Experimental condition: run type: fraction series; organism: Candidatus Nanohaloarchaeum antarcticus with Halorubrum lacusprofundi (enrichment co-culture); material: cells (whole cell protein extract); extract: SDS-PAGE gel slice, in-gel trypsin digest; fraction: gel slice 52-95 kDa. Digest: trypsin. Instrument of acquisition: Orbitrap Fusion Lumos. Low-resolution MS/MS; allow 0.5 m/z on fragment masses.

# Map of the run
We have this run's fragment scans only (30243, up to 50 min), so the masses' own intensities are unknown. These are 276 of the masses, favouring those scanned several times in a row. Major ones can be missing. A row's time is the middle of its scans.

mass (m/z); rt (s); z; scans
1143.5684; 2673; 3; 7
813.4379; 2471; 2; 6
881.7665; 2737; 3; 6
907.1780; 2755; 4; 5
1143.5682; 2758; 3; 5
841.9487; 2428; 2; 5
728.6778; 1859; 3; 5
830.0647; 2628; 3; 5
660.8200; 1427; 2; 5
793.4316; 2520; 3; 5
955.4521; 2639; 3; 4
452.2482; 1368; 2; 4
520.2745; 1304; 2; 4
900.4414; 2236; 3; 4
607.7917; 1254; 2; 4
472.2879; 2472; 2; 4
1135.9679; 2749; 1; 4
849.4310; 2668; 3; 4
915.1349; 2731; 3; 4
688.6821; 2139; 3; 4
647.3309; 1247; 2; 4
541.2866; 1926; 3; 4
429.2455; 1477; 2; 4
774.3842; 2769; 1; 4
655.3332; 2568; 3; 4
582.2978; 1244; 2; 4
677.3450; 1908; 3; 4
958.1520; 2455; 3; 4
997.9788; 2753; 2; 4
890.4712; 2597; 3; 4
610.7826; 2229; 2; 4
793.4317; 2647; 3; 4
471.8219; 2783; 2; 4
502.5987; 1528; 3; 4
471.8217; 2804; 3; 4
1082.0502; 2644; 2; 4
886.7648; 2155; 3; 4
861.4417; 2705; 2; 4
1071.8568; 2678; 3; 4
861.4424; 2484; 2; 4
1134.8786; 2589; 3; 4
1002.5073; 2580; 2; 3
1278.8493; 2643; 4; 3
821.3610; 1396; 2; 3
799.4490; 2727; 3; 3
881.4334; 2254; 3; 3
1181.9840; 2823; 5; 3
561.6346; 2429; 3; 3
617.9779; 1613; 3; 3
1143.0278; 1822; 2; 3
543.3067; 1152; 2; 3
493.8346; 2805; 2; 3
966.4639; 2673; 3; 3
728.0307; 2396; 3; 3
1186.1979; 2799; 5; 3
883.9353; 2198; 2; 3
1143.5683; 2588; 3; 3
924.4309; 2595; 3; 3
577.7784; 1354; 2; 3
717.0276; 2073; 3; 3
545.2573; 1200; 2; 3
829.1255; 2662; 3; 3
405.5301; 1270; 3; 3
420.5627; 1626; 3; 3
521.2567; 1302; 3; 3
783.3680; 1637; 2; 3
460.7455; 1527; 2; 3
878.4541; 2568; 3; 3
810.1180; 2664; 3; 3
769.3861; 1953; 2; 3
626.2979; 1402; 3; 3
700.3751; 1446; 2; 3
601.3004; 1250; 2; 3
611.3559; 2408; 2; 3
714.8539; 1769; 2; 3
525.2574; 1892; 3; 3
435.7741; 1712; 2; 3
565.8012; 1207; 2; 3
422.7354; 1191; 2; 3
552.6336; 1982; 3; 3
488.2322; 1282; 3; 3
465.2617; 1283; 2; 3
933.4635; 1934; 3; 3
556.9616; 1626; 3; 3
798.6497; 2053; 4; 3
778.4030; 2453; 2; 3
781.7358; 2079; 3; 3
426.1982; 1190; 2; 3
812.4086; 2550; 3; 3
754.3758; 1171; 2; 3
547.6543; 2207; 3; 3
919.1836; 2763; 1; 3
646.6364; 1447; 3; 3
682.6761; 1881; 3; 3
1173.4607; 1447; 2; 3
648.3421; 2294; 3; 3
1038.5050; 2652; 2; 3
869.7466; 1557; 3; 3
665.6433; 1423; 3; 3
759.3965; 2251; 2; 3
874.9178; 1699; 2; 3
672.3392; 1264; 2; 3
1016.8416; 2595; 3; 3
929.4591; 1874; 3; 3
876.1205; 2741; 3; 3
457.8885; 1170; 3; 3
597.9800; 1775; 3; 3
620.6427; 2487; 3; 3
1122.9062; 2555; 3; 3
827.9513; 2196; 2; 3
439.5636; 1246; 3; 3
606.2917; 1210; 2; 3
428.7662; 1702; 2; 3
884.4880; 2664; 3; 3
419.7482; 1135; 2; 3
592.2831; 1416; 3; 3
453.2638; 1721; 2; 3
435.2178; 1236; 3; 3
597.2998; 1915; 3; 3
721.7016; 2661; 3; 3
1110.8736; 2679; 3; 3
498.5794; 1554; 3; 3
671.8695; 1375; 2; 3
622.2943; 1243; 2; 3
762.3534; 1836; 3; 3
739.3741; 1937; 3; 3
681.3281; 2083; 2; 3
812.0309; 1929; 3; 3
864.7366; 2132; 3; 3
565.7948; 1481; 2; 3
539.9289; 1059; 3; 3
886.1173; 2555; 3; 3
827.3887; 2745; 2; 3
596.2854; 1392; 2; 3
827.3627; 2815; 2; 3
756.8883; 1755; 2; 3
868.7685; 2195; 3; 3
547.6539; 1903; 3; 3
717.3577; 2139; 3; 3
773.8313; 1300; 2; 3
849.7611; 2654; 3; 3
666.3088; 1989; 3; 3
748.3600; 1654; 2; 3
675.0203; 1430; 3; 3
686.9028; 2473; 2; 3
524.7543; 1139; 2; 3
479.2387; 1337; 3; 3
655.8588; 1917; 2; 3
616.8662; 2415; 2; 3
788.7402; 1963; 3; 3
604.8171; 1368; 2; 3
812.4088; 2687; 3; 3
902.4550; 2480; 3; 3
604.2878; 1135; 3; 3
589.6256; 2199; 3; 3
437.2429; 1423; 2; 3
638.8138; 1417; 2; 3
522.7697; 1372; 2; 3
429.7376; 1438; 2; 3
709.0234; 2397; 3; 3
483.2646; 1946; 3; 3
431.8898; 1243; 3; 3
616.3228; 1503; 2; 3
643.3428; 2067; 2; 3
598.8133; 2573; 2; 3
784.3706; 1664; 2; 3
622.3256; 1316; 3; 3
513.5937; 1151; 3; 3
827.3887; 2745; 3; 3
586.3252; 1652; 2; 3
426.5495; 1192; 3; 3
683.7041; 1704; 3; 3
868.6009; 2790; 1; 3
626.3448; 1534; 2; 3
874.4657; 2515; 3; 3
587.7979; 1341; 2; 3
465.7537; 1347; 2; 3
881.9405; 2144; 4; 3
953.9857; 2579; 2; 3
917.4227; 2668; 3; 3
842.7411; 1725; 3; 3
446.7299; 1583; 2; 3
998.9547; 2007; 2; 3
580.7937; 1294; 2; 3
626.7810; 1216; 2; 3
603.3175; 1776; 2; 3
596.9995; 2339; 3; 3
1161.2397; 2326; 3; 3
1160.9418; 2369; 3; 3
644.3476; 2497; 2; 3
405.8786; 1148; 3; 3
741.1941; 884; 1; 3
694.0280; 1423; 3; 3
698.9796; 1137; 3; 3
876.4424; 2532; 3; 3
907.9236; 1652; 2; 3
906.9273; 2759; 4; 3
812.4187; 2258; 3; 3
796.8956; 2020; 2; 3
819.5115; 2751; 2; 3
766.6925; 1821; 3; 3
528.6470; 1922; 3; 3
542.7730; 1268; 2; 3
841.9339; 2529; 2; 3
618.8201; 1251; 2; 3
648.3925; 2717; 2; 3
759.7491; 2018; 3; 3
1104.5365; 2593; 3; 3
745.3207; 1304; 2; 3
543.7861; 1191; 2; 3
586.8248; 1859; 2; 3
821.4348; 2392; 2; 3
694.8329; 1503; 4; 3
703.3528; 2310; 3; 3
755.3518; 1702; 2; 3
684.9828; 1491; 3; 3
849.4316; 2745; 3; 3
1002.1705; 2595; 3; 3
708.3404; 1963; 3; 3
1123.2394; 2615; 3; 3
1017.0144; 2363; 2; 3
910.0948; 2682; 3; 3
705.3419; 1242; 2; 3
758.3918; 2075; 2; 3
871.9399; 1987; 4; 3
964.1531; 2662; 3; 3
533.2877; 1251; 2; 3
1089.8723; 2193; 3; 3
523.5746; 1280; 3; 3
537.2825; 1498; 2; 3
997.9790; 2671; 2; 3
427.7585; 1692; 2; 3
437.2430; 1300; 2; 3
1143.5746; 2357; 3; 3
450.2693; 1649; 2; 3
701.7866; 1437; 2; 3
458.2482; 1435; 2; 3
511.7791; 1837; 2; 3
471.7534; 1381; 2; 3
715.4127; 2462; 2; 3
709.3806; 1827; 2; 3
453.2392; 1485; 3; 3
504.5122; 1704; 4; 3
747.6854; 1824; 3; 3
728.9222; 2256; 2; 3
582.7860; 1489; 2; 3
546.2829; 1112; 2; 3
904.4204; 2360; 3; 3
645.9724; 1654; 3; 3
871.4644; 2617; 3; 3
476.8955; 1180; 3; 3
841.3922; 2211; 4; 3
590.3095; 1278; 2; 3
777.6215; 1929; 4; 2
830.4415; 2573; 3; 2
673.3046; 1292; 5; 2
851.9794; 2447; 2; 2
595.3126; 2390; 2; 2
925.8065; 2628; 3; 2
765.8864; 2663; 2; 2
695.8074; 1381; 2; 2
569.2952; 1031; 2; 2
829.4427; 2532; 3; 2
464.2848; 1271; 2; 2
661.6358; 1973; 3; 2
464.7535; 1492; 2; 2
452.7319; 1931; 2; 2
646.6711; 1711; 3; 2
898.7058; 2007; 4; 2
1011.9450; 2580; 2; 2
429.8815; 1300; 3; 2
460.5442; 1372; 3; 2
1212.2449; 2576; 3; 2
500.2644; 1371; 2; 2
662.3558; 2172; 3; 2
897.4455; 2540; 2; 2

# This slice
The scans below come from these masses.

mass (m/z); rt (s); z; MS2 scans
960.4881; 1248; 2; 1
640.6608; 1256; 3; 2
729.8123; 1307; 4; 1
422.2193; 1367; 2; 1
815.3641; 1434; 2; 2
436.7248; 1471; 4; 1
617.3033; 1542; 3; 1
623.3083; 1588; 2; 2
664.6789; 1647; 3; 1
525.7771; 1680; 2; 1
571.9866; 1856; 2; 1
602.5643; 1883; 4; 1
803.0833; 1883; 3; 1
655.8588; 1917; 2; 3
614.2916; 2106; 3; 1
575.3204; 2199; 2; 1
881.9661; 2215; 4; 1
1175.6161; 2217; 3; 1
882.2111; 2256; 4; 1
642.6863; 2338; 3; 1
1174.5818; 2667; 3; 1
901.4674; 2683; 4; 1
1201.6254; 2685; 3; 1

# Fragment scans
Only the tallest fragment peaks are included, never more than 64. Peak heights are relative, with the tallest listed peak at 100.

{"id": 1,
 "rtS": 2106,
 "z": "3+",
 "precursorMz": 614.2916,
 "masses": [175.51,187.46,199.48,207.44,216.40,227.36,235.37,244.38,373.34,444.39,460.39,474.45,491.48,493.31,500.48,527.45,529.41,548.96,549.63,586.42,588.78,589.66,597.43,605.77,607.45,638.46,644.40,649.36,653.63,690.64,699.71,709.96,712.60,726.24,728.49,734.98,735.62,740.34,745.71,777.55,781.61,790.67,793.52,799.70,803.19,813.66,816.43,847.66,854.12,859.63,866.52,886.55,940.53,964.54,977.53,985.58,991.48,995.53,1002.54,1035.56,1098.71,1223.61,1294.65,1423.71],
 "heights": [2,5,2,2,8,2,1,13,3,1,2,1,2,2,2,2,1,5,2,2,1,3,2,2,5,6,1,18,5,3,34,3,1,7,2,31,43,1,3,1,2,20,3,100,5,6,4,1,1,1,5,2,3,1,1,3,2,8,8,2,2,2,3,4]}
Peak annotations: y4 460.39, y5 +F 607.45, y7 +GE 793.52, y8 +F 940.53, y9^2 +R 548.96, y12^2 +TAE 699.71, y13^2 +A 734.98, y14^2 +E 799.70, b2 +GW 244.38, b3 +E 373.34, y12-H2O^2 690.64, y14-H2O^2 790.67, a2 216.40
Assignment: GWEATAERFGEFGLDR
Confidence: high
Alternative assignments: none

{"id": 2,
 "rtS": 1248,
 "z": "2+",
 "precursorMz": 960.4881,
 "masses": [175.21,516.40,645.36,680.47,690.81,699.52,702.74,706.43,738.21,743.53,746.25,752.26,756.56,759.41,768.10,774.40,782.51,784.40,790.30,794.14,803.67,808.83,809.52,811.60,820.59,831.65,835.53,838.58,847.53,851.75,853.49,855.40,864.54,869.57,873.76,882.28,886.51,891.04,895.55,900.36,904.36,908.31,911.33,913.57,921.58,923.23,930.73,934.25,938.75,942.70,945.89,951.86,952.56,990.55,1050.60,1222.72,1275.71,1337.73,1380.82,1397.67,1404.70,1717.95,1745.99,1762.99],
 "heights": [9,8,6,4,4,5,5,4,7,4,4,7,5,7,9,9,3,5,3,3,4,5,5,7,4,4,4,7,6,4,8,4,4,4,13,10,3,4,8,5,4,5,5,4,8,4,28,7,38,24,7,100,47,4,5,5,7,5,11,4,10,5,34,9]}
Peak annotations: y1 +R 175.21, y4 +VIE 516.40, y5 +E 645.36, y6 +E 774.40, y7 +R 930.73, y12 1397.67, y12^2 699.52, y13^2 +H 768.10, y14^2 +S 811.60, b8 782.51, b9 +A 853.49, b10 +H 990.55, b12 +RE 1275.71, b13 +E 1404.70, b16 +VIE 1745.99, b16^2 873.76, y6-H2O 756.56, y7-NH3 913.57, y8-NH3 1050.60, y10-NH3 1222.72, y12-NH3 1380.82, b9-H2O 835.53, a16 1717.95, parent-H2O^2 951.86
Assignment: LNASHGTTAHREEVIER
Confidence: high
Alternative assignments: none

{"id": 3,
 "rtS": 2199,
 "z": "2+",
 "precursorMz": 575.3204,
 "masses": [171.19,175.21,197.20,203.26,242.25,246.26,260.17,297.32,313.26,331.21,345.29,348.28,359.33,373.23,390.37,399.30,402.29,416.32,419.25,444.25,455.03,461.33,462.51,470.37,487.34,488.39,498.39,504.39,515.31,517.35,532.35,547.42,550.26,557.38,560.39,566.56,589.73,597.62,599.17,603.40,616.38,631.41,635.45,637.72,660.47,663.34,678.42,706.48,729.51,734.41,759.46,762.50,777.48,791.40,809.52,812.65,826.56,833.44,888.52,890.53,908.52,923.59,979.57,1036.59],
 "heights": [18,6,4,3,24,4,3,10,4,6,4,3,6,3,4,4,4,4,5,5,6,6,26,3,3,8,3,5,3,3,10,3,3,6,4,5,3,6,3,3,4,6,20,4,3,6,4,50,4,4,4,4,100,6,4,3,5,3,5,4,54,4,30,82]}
Peak annotations: y2 +VK 246.26, y3 +L 359.33, y4 +E 488.39, y5 +F 635.45, y6 +A 706.48, y7 +A 777.48, y8 +M 908.52, y9 +A 979.57, y10 +G 1036.59, b2 +LG 171.19, b3 +A 242.25, b4 +M 373.23, b5 +A 444.25, b6 +A 515.31, b8 +FE 791.40, y4-H2O 470.37, y7-H2O 759.46, y8-H2O 890.53, a4 345.29, a5 416.32, a6 487.34
Assignment: LGAMAAFELVK
Confidence: high
Alternative assignments: none

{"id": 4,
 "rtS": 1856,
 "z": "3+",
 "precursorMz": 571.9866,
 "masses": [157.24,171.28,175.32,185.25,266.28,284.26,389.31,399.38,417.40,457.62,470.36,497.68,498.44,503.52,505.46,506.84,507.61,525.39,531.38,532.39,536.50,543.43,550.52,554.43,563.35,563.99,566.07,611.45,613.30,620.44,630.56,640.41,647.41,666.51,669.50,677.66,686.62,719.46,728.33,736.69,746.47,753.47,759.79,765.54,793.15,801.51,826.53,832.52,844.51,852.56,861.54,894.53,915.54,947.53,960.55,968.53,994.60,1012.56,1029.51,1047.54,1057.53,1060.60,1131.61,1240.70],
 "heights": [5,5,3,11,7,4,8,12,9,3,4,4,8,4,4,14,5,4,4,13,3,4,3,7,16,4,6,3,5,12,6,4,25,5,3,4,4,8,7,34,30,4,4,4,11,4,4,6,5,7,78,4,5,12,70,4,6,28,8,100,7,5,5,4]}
Peak annotations: y5 505.46, y6 +D 620.44, y7 +V 719.46, y8 +L 832.52, y9 +D 947.53, y10 +I 1060.60, y11 +A 1131.61, y12^2 +K 630.56, y14^2 +PD 736.69, y15^2 +L 793.15, b9 994.60, b12^2 +VDE 669.50
Assignment: KLPDKAIDLVDEAASK picked at isotope +1
Confidence: fairly high
Alternative assignments: none

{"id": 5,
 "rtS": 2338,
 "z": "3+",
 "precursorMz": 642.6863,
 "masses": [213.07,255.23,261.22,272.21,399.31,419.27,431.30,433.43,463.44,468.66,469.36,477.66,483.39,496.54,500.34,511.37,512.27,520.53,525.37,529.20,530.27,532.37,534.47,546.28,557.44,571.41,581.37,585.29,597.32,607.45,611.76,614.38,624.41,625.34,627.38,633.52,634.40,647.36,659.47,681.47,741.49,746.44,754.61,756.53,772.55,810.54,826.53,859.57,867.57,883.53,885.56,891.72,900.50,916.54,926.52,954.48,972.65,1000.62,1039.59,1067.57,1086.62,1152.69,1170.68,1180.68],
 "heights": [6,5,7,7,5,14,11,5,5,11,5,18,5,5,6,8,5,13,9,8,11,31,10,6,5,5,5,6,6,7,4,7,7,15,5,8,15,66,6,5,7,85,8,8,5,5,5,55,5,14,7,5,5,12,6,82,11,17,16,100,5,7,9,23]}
Peak annotations: y2 +PR 272.21, y3 +F 419.27, y4 +I 532.37, y5 +D 647.36, y6 +V 746.44, y7 +I 859.57, y8 +I 972.65, y16^2 891.72, b9 883.53, b10 +A 954.48, b10^2 477.66, b11 +I 1067.57, b11^2 534.47, b12 +I 1180.68, y2-NH3 255.23, b11-H2O^2 525.37, a11 1039.59
Assignment: GSGPLRADEAIIVDIFPR
Confidence: high
Alternative assignments: none

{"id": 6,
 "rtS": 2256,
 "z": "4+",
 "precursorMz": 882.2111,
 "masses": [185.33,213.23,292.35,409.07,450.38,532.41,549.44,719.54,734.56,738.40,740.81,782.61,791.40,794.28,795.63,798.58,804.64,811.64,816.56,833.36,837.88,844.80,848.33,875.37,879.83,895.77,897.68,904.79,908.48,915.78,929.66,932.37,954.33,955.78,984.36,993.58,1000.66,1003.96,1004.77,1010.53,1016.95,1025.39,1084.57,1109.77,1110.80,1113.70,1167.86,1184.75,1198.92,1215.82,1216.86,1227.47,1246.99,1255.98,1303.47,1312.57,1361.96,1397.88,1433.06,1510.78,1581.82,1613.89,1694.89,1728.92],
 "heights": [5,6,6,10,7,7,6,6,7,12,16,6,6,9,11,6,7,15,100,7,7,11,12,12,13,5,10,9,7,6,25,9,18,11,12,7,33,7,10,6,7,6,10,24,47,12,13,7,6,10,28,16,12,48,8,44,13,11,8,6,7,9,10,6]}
Peak annotations: y6 719.54, y7 +P 816.56, y7^2 409.07, y8 +L 929.66, y9 +A 1000.66, y10 +L 1113.70, y11 +A 1184.75, y15 1613.89, y16 +N(deam) 1728.92, y17^2 +T 915.78, y18^2 +H 984.36, y23^2 1227.47, y24^2 +G 1255.98, y25^2 +L 1312.57, y25^3 875.37, y26^2 +V 1361.96, y26^3 908.48, y28^2 +AA 1433.06, y28^3 955.78, y29^3 +L 993.58, b5 549.44, b8 +LAA 804.64, y7-H2O 798.58, y11-NH3 1167.86, y24-H2O^2 1246.99, y25-H2O^2 1303.47, b5-NH3 532.41, a4 450.38
Assignment: VSYQALAAVLGGTQSLHTN(deam)GKDEALALPTEQSVR
Confidence: fairly high
Alternative assignments: none

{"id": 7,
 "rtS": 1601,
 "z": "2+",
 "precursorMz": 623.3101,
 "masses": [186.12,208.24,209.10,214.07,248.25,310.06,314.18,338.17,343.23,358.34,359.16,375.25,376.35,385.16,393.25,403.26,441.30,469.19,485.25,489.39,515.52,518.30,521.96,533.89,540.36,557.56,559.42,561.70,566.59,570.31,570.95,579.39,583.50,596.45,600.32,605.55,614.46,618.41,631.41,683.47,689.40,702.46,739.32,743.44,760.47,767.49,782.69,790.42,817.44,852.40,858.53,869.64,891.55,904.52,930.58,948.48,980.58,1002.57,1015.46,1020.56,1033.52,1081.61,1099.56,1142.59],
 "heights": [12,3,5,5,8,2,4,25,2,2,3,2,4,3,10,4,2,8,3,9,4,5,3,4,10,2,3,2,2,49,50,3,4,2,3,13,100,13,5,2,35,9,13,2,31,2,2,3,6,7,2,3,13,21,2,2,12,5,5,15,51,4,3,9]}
Peak annotations: y2 +TK 248.25, y3 +Q 376.35, y4 +L 489.39, y5 +E 618.41, y6 +A 689.40, y7 +A 760.47, y8 +M 891.55, y9 +E 1020.56, y10^2 +P 559.42, y3-H2O 358.34, y3-NH3 359.16, y7-NH3 743.44, y9-H2O 1002.57, b2-H2O 208.24, b2-NH3 209.10, b3-NH3 338.17, b4-NH3 469.19, b5-NH3 540.36, b7-H2O 739.32, b8-H2O 852.40, b9-H2O 980.58, b10-H2O 1081.61, parent-H2O^2 614.46
Assignment: QPEMAAELQTK
Confidence: high
Alternative assignments: none

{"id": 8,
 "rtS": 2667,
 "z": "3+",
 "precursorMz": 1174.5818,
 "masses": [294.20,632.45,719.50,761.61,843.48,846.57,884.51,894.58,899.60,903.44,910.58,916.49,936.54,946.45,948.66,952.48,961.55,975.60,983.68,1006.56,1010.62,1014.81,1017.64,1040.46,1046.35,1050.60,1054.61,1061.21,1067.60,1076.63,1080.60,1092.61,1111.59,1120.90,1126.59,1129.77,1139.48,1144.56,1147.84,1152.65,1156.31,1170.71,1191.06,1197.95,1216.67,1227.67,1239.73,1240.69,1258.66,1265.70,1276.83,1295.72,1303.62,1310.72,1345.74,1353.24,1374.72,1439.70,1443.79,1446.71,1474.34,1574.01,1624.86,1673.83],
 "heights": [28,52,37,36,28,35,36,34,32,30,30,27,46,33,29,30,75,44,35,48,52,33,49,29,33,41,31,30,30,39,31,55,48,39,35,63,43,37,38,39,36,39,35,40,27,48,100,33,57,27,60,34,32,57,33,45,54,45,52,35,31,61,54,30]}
Peak annotations: y2 +FK 294.20, y5 +PQL 632.45, y6 +S 719.50, y8 +NQ 961.55, y9 +M 1092.61, y10 +F 1239.73, y11 +A 1310.72, y12 +E 1439.70, y14 +GQ 1624.86, b12 1129.77, b13 +F 1276.83, b12-H2O 1111.59, b13-H2O 1258.66, y10 isotope 1240.69
Assignment: IVATGTEGGTELFPITYFGQEAFMNQSPQLFK
Confidence: fairly high
Alternative assignments: none

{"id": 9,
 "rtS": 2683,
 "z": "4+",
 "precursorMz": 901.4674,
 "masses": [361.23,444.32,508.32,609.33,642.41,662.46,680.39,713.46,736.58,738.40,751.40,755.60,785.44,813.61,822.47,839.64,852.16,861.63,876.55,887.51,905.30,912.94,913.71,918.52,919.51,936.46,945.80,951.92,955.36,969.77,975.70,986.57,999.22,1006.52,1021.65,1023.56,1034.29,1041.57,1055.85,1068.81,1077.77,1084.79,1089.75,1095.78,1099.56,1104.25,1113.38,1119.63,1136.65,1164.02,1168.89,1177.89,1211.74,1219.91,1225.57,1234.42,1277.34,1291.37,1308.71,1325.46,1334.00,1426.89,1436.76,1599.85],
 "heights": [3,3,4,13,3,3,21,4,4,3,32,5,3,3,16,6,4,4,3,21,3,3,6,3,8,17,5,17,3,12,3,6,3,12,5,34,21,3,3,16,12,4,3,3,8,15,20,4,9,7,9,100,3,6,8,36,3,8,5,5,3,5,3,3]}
Peak annotations: y3 +GER 361.23, y4 +F 508.32, y5 +T 609.33, y6 +A 680.39, y7 +A 751.40, y8 +A 822.47, y9 +N 936.46, y10 +S 1023.56, y11 +L 1136.65, b6 642.41, b13 1426.89, b15^2 +HN 839.64, b16^2 +F 912.94, b17^2 +L 969.77, b18^2 +E 1034.29, b19^2 +S 1077.77, b20^2 +A 1113.38, b21^2 +E 1177.89, b22^2 +L 1234.42, b26^3 951.92, y6-H2O 662.46, y9-NH3 919.51, y10-NH3 1006.52, y11-NH3 1119.63, b7-NH3 738.40, b19-H2O^2 1068.81, b20-H2O^2 1104.25, b21-H2O^2 1168.89
Assignment: GEIDLNLYKPVIAHNFLESAELLSNAAATFGER
Confidence: high
Alternative assignments: none

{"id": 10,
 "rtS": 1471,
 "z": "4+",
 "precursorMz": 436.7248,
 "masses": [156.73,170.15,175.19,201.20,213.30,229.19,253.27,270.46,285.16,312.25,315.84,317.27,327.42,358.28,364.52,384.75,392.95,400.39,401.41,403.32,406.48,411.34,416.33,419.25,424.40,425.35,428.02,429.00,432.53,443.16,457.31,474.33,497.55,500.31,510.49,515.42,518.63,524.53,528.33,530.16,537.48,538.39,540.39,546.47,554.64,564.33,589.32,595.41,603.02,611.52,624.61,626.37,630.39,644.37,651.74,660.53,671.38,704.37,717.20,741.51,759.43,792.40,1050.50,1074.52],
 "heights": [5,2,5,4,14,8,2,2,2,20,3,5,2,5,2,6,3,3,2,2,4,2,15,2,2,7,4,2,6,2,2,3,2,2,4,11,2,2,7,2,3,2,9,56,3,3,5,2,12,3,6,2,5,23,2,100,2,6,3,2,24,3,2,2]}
Peak annotations: y1 +R 175.19, y2 +H 312.25, y2^2 156.73, y3 +I 425.35, y3^2 213.30, y4 +D 540.39, y6^2 +DI 384.75, b4 528.33, b8^2 546.47, b9^2 +I 603.02, b10^2 +D 660.53, a4 500.31
Assignment: LREEYREDIDIHR
Confidence: high
Alternative assignments: none

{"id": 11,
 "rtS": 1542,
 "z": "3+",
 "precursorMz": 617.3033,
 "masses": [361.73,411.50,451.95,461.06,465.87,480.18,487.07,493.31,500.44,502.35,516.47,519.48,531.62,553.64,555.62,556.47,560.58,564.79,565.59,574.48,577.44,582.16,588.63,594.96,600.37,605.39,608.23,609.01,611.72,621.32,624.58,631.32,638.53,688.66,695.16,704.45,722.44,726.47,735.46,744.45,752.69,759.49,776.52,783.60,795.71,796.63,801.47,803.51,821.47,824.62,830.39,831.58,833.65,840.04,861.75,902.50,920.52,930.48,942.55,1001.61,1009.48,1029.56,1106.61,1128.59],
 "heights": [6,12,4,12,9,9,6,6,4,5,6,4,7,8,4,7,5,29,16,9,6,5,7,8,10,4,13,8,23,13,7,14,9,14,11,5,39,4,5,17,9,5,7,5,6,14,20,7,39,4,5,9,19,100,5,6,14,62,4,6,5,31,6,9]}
Peak annotations: y4 493.31, y5 +K 621.32, y6 +T 722.44, y6^2 361.73, y7 +V 821.47, y7^2 411.50, y8 +V 920.52, y8^2 461.06, y10 +GE 1106.61, y10^2 553.64, y15^3 574.48, b4 502.35, b5 +E 631.32, b6 +L 744.45, b7 +G 801.47, b8 +E 930.48, b8^2 465.87, b9 +V 1029.56, b10 +V 1128.59, b10^2 564.79, y6-H2O 704.45, y7-H2O 803.51, b6-H2O 726.47, parent-H2O^3 611.72
Assignment: ERTDELGEVVTKEC(cam)GK
Confidence: high
Alternative assignments: none

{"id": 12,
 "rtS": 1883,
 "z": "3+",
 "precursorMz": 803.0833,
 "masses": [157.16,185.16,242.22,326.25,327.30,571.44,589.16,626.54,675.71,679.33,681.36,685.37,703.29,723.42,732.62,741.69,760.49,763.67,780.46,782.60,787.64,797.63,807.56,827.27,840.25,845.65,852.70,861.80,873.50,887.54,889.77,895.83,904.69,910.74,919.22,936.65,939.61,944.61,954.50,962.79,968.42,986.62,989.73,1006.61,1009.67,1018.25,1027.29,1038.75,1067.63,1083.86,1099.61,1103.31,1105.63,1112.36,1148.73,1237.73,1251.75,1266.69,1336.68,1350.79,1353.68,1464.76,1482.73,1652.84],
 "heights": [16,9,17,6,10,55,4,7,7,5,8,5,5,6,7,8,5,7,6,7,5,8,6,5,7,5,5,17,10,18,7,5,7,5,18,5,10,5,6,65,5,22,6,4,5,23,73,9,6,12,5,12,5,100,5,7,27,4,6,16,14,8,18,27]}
Peak annotations: y5 571.44, y8 +SND 887.54, y9 +V 986.62, y11 +HK 1251.75, y11^2 626.54, y12 +V 1350.79, y13^2 +I 732.62, y17^2 962.79, y18^2 +E 1027.29, y19^2 +L 1083.86, y20^2 +G 1112.36, y20^3 741.69, b2 +AL 185.16, b3 +G 242.22, b9 944.61, y18-H2O^2 1018.25, y20-H2O^2 1103.31, a2 157.16, y3-H2O or a4 327.30, y15^2 or b16^2 861.80, y16^2 or b17^2 919.22
Assignment: ALGLESDEEIVHKVSNDPEVVK
Confidence: high
Alternative assignments: none

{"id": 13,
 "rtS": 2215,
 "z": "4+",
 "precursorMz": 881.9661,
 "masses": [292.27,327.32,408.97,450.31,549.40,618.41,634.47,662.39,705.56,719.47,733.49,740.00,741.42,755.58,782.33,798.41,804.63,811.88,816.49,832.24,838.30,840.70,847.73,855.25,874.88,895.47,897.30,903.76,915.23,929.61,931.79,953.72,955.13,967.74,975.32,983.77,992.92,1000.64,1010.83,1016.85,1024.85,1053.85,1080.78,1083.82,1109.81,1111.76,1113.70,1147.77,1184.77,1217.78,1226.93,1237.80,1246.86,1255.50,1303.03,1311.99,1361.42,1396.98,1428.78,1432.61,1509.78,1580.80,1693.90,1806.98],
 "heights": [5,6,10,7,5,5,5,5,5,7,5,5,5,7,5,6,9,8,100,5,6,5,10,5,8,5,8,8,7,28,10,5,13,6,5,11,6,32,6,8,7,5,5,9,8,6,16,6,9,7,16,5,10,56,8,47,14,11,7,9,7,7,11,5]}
Against scan 6, this peptide measures about 0.98 Da lighter. Shared peaks include scan 6's y7^2, y8, y9, y10, y11, y24^2, y25^3 and y28^2.
Peak annotations: y5 618.41, y6 +T 719.47, y7 +P 816.49, y7^2 408.97, y8 +L 929.61, y9 +A 1000.64, y10 +L 1113.70, y11 +A 1184.77, y17^2 915.23, y18^2 +H 983.77, y20^2 +SL 1083.82, y21^2 +Q 1147.77, y23^2 +GT 1226.93, y24^2 +G 1255.50, y25^2 +L 1311.99, y25^3 874.88, y26^2 +V 1361.42, y27^2 +A 1396.98, y27^3 931.79, y28^2 +A 1432.61, b5 549.40, b6 +L 662.39, b7 +A 733.49, b8 +A 804.63, y23-H2O^2 1217.78, a4 450.31, a6 634.47, a7 705.56, y30^3 or b10 1016.85
Assignment: VSYQALAAVLGGTQSLHTNGKDEALALPTEQSVR
Confidence: high
Alternative assignments: none

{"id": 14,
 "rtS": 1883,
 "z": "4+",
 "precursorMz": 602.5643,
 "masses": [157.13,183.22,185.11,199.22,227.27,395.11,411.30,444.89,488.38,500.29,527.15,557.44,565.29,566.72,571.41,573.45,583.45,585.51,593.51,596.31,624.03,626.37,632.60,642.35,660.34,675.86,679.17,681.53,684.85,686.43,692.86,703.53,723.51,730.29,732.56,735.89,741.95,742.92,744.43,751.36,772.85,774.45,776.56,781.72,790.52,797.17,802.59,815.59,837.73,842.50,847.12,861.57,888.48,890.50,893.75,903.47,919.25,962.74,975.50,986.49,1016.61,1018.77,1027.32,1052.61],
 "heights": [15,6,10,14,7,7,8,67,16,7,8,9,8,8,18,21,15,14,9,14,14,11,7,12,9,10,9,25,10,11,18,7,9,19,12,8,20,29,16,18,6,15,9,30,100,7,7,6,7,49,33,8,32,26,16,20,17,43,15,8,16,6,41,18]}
Same neutral mass as scan 12, at another charge and at about the same time. Recurring here: that scan's b2, y9, y11^2, y13^2, y17^2, y18^2 and y20^3.
Peak annotations: y9 986.49, y11^2 +HK 626.37, y12^2 +V 675.86, y13^2 +I 732.56, y14^2 +E 797.17, y17^2 +SDE 962.74, y18^2 +E 1027.32, y20^3 +GL 741.95, b2 +AL 185.11, b8 815.59, a2 157.13, y5 or b6 571.41, y6 or b7 686.43, y16^2 or b17^2 919.25
Assignment: ALGLESDEEIVHKVSNDPEVVK
Confidence: high
Alternative assignments: none

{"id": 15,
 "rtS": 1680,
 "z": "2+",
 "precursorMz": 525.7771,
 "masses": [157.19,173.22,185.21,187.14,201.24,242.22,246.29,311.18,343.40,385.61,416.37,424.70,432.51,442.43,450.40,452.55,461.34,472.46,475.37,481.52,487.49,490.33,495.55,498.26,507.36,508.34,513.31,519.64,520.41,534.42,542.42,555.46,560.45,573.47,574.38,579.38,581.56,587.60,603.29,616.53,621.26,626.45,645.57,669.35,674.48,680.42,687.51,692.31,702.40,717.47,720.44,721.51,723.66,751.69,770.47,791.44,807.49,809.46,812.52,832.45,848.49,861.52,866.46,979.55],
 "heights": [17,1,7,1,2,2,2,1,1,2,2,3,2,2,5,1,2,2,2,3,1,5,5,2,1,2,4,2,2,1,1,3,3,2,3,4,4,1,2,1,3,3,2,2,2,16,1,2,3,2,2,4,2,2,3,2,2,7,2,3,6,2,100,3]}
Peak annotations: y2 +VK 246.29, y4 +GF 450.40, y5 +E 579.38, y6 +T 680.42, y7 +E 809.46, y8 +G 866.46, y9 +L 979.55, y9^2 490.33, b2 +AL 185.21, b3 +G 242.22, y8-H2O 848.49, a2 157.19
Assignment: ALGETEGFVK
Confidence: high
Alternative assignments: none

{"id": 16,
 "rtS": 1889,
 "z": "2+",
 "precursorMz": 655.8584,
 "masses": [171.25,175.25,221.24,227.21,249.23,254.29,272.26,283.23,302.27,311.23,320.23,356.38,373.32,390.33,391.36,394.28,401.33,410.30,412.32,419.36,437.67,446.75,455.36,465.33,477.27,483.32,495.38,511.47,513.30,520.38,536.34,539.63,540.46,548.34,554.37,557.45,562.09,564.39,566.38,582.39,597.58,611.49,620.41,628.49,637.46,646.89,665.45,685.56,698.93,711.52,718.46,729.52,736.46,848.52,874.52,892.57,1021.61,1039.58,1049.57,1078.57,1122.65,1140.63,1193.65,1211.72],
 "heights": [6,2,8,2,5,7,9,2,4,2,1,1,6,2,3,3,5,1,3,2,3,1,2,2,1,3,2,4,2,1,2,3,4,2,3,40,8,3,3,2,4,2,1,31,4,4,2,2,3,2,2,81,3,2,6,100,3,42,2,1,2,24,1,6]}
Peak annotations: y1 +R 175.25, y5 557.45, y6 +A 628.49, y7 +T 729.52, y8 +Y 892.57, y9 +F 1039.58, y10 +T 1140.63, y11 +A 1211.72, b2 +VA 171.25, b3 +T 272.26, b4 +F 419.36, b5 +Y 582.39, y5-NH3 540.46, y7-H2O 711.52, y8-H2O 874.52, y9-H2O 1021.61, y10-H2O 1122.65, b3-H2O 254.29, b4-H2O 401.33, b5-H2O 564.39, b6-H2O 665.45, b7-H2O 736.46, a4 391.36, a5 554.37, parent-H2O^2 646.89
Assignment: VATFYTAPTAIR
Confidence: high
Alternative assignments: none

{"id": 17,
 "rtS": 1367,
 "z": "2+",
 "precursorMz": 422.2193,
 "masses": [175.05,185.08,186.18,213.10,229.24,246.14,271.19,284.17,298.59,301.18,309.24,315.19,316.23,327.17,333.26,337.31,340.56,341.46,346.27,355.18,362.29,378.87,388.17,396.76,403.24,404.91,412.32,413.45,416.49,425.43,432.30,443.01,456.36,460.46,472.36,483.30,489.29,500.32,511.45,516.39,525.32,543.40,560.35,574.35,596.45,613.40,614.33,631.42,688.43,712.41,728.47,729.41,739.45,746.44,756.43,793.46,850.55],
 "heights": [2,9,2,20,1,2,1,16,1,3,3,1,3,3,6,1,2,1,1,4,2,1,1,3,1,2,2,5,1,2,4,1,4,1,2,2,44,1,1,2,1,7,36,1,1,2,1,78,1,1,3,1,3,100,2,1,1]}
Peak annotations: y1 +R 175.05, y3 +SA 333.26, y4 +V 432.30, y5 +G 489.29, y6 +A 560.35, y7 +A 631.42, y8 +D 746.44, b2 +PD 213.10, b3 +A 284.17, b4 +A 355.18, b5 +G 412.32, y6-NH3 543.40, y7-H2O 613.40, y8-H2O 728.47, a2 185.08, a4 327.17, a6 483.30, parent-H2O^2 413.45
Assignment: PDAAGVSAR
Confidence: high
Alternative assignments: none

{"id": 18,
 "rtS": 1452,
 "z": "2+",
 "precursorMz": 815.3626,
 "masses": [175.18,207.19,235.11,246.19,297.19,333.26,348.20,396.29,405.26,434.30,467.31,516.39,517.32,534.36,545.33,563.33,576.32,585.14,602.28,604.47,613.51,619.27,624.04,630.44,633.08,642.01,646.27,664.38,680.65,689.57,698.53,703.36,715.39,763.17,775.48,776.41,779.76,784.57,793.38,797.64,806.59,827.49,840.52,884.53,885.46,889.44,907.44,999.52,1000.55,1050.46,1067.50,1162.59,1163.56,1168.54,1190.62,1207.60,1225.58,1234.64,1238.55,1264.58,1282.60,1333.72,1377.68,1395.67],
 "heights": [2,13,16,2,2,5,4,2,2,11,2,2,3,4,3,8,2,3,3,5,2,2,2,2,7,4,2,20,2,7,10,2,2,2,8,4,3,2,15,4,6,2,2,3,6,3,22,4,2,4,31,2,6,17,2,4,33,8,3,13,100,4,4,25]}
Peak annotations: y1 +R 175.18, y2 +A 246.19, y3 +S 333.26, y4 +T 434.30, y6 +TE 664.38, y7 +E 793.38, y8 +N 907.44, y9 +C(cam) 1067.50, y9^2 534.36, y10 +T 1168.54, y11 +G 1225.58, y12 +G 1282.60, y12^2 642.01, y13 +L 1395.67, y13^2 698.53, b2 +AY 235.11, b3 +L 348.20, b4 +G 405.26, y6-H2O 646.27, y7-H2O 775.48, y8-H2O 889.44, y11-H2O 1207.60, y12-H2O 1264.58, y13-H2O 1377.68, a2 207.19, y5 or b6 563.33, parent-H2O^2 806.59
Assignment: AYLGGTC(cam)NETETSAR
Confidence: high
Alternative assignments: none

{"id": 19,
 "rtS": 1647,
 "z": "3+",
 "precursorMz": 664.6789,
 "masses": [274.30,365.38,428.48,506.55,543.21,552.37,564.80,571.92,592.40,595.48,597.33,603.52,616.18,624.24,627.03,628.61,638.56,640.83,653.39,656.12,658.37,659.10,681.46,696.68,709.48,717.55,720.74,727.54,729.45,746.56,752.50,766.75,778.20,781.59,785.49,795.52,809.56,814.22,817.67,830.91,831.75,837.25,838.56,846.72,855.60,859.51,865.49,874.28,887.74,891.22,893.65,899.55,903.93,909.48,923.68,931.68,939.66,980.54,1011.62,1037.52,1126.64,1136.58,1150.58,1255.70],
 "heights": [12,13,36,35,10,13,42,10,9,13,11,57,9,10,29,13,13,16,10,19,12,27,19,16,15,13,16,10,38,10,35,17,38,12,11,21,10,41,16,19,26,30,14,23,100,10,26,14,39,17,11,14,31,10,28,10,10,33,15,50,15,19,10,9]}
Peak annotations: y8 855.60, y8^2 428.48, y10 +GV 1011.62, y10^2 506.55, y11 +D 1126.64, y13^2 +AI 656.12, y14^2 +E 720.74, y15^2 +D 778.20, y16^2 +H 846.72, y16^3 564.80, y17^2 +D 903.93, b5 552.37, b6 +E 681.46, b7 +A 752.50, b8 +I 865.49, b9 +D 980.54, b10 +G 1037.52, b11 +V 1136.58, b15^2 795.52, b16^2 +A 830.91, b17^2 +L 887.74, b17^3 592.40, y8-NH3 838.56
Assignment: ALDHDEAIDGVPAREALAK picked at isotope +1
Confidence: high
Alternative assignments: none

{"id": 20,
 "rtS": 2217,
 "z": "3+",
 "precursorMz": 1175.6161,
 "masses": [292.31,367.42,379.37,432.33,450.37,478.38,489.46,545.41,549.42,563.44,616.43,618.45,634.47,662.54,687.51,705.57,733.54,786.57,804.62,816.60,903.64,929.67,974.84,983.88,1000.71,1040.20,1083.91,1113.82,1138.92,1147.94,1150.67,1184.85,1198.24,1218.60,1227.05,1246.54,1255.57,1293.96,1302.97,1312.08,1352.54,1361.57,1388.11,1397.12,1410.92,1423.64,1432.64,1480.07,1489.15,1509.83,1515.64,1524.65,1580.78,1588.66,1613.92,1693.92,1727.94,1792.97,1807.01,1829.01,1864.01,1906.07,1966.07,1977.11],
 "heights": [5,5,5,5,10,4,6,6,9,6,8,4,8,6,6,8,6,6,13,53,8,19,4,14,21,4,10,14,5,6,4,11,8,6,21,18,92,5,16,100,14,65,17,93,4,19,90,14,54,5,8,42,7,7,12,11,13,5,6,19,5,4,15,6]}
Same neutral mass as scan 13, at another charge and at about the same time. The peaks in common include scan 13's y20^2, y21^2, y23^2, y24^2, y25^2, y26^2, y27^2 and y28^2.
Peak annotations: y4 489.46, y5 +E 618.45, y7 +PT 816.60, y8 +L 929.67, y9 +A 1000.71, y10 +L 1113.82, y11 +A 1184.85, y15 1613.92, y16 +N 1727.94, y17 +T 1829.01, y18 +H 1966.07, y18^2 983.88, y20^2 +SL 1083.91, y21^2 +Q 1147.94, y23^2 +GT 1227.05, y24^2 +G 1255.57, y25^2 +L 1312.08, y26^2 +V 1361.57, y27^2 +A 1397.12, y28^2 +A 1432.64, y29^2 +L 1489.15, y30^2 +A 1524.65, y31^2 +Q 1588.66, b4 478.38, b5 +A 549.42, b6 +L 662.54, b7 +A 733.54, b7^2 367.42, b8 +A 804.62, b9 +V 903.64, b13^2 616.43, y13-H2O 1410.92, y18-H2O^2 974.84, y21-H2O^2 1138.92, y24-H2O^2 1246.54, y25-H2O^2 1302.97, y26-H2O^2 1352.54, y27-H2O^2 1388.11, y28-H2O^2 1423.64, y29-H2O^2 1480.07, y30-H2O^2 1515.64, b8-H2O 786.57, b30-H2O^2 1509.83, a4 450.37, a6 634.47, a7 705.57
Assignment: VSYQALAAVLGGTQSLHTNGKDEALALPTEQSVR
Confidence: high
Alternative assignments: none

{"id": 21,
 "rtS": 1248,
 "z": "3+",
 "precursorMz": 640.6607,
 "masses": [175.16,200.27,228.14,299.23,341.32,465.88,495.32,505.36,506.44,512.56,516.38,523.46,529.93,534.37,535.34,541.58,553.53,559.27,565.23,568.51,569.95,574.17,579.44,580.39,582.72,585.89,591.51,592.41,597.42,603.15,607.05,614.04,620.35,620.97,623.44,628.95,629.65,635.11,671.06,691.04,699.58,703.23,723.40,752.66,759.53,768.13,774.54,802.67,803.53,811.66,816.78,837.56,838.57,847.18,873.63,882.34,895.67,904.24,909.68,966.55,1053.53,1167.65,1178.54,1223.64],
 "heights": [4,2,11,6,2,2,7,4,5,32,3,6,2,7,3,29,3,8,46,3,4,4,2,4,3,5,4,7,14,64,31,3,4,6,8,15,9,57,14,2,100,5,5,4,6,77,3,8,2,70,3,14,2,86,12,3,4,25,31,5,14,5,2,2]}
Same neutral mass as scan 2, in a different charge state and at about the same time. Recurring here: that scan's b16^2, y1, y4, y6, y12^2, y13^2 and y14^2.
Peak annotations: y1 +R 175.16, y4 +VIE 516.38, y6 +EE 774.54, y8^2 +HR 534.37, y9^2 +A 569.95, y10^2 +T 620.35, y11^2 +T 671.06, y12^2 +G 699.58, y13^2 +H 768.13, y13^3 512.56, y14^2 +S 811.66, y14^3 541.58, y15^2 +A 847.18, y16^2 +N 904.24, y16^3 603.15, b2 +LN 228.14, b3 +A 299.23, b5 +SH 523.46, b6 +G 580.39, b7^2 +T 341.32, b14^2 752.66, b16^2 +IE 873.63, b12-H2O^2 629.65, y16-NH3^3 or y16-H2O^3 597.42
Assignment: LNASHGTTAHREEVIER
Confidence: high
Alternative assignments: none

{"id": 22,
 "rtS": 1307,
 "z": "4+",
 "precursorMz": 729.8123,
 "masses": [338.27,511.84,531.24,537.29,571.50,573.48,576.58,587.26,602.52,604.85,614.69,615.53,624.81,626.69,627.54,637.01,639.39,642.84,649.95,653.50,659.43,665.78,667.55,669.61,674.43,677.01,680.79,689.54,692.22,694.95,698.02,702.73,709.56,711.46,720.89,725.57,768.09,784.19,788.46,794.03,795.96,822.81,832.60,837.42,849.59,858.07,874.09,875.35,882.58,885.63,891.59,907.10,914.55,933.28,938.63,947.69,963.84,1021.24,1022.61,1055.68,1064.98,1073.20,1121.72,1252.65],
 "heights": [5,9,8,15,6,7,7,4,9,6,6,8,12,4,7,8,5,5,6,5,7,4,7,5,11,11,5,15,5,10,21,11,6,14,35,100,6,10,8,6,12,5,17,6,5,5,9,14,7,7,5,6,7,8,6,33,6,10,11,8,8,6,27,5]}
Peak annotations: y5 537.29, y6 +H 674.43, y7 +N 788.46, y8 +S 875.35, y9 +F 1022.61, y9^2 511.84, y11 +TE 1252.65, y21^3 795.96, b5 531.24, b14^2 768.09, b15^2 +E 832.60, b17^2 +TE 947.69, b18^2 +F 1021.24, b20^2 +SN 1121.72, b16-H2O^2 874.09
Assignment: SRDGDTVSRDDENSETEFSNHSTSSR picked at isotope +1
Confidence: high
Alternative assignments: none

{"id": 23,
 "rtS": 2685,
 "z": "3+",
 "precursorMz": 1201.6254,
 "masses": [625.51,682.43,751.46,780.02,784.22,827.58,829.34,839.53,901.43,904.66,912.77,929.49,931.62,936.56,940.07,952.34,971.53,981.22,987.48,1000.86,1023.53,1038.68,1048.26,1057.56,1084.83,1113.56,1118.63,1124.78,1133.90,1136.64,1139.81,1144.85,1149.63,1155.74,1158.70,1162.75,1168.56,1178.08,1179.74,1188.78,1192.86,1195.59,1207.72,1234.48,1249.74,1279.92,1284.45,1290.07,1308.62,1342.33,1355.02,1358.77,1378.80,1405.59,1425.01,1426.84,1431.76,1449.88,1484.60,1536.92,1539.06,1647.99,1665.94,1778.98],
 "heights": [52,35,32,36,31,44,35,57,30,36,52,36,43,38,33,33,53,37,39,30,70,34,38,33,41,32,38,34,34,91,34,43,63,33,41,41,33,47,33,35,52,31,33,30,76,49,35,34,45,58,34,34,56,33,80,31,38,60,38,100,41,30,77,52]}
Same neutral mass as scan 9, in a different charge state and at about the same time. Recurring here: scan 9's b15^2, b22^2, y7, y9, y10 and y11.
Peak annotations: y7 751.46, y9 +NA 936.56, y10 +S 1023.53, y11 +L 1136.64, y12 +L 1249.74, y13 +E 1378.80, y14 +A 1449.88, y15 +S 1536.92, y16 +E 1665.94, y17 +L 1778.98, y21^2 1124.78, y26^2 1425.01, b15^2 839.53, b22^2 1234.48, b13 or b26^2 1426.84
Assignment: GEIDLNLYKPVIAHNFLESAELLSNAAATFGER
Confidence: fairly high
Alternative assignments: none

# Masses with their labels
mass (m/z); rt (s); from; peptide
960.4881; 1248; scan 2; LNASHGTTAHREEVIER
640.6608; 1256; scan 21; LNASHGTTAHREEVIER
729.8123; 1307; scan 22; SRDGDTVSRDDENSETEFSNHSTSSR picked at isotope +1
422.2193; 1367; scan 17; PDAAGVSAR
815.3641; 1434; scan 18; AYLGGTC(cam)NETETSAR
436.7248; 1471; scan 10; LREEYREDIDIHR
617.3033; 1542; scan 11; ERTDELGEVVTKEC(cam)GK
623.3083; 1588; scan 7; QPEMAAELQTK
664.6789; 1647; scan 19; ALDHDEAIDGVPAREALAK picked at isotope +1
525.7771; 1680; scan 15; ALGETEGFVK
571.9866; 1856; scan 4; KLPDKAIDLVDEAASK picked at isotope +1
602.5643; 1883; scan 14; ALGLESDEEIVHKVSNDPEVVK
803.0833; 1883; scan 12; ALGLESDEEIVHKVSNDPEVVK
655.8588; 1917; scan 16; VATFYTAPTAIR
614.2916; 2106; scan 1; GWEATAERFGEFGLDR
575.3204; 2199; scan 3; LGAMAAFELVK
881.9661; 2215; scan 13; VSYQALAAVLGGTQSLHTNGKDEALALPTEQSVR
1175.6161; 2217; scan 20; VSYQALAAVLGGTQSLHTNGKDEALALPTEQSVR
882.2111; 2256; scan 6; VSYQALAAVLGGTQSLHTN(deam)GKDEALALPTEQSVR
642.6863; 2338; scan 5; GSGPLRADEAIIVDIFPR
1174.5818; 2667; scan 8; IVATGTEGGTELFPITYFGQEAFMNQSPQLFK
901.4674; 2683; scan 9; GEIDLNLYKPVIAHNFLESAELLSNAAATFGER
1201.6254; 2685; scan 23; GEIDLNLYKPVIAHNFLESAELLSNAAATFGER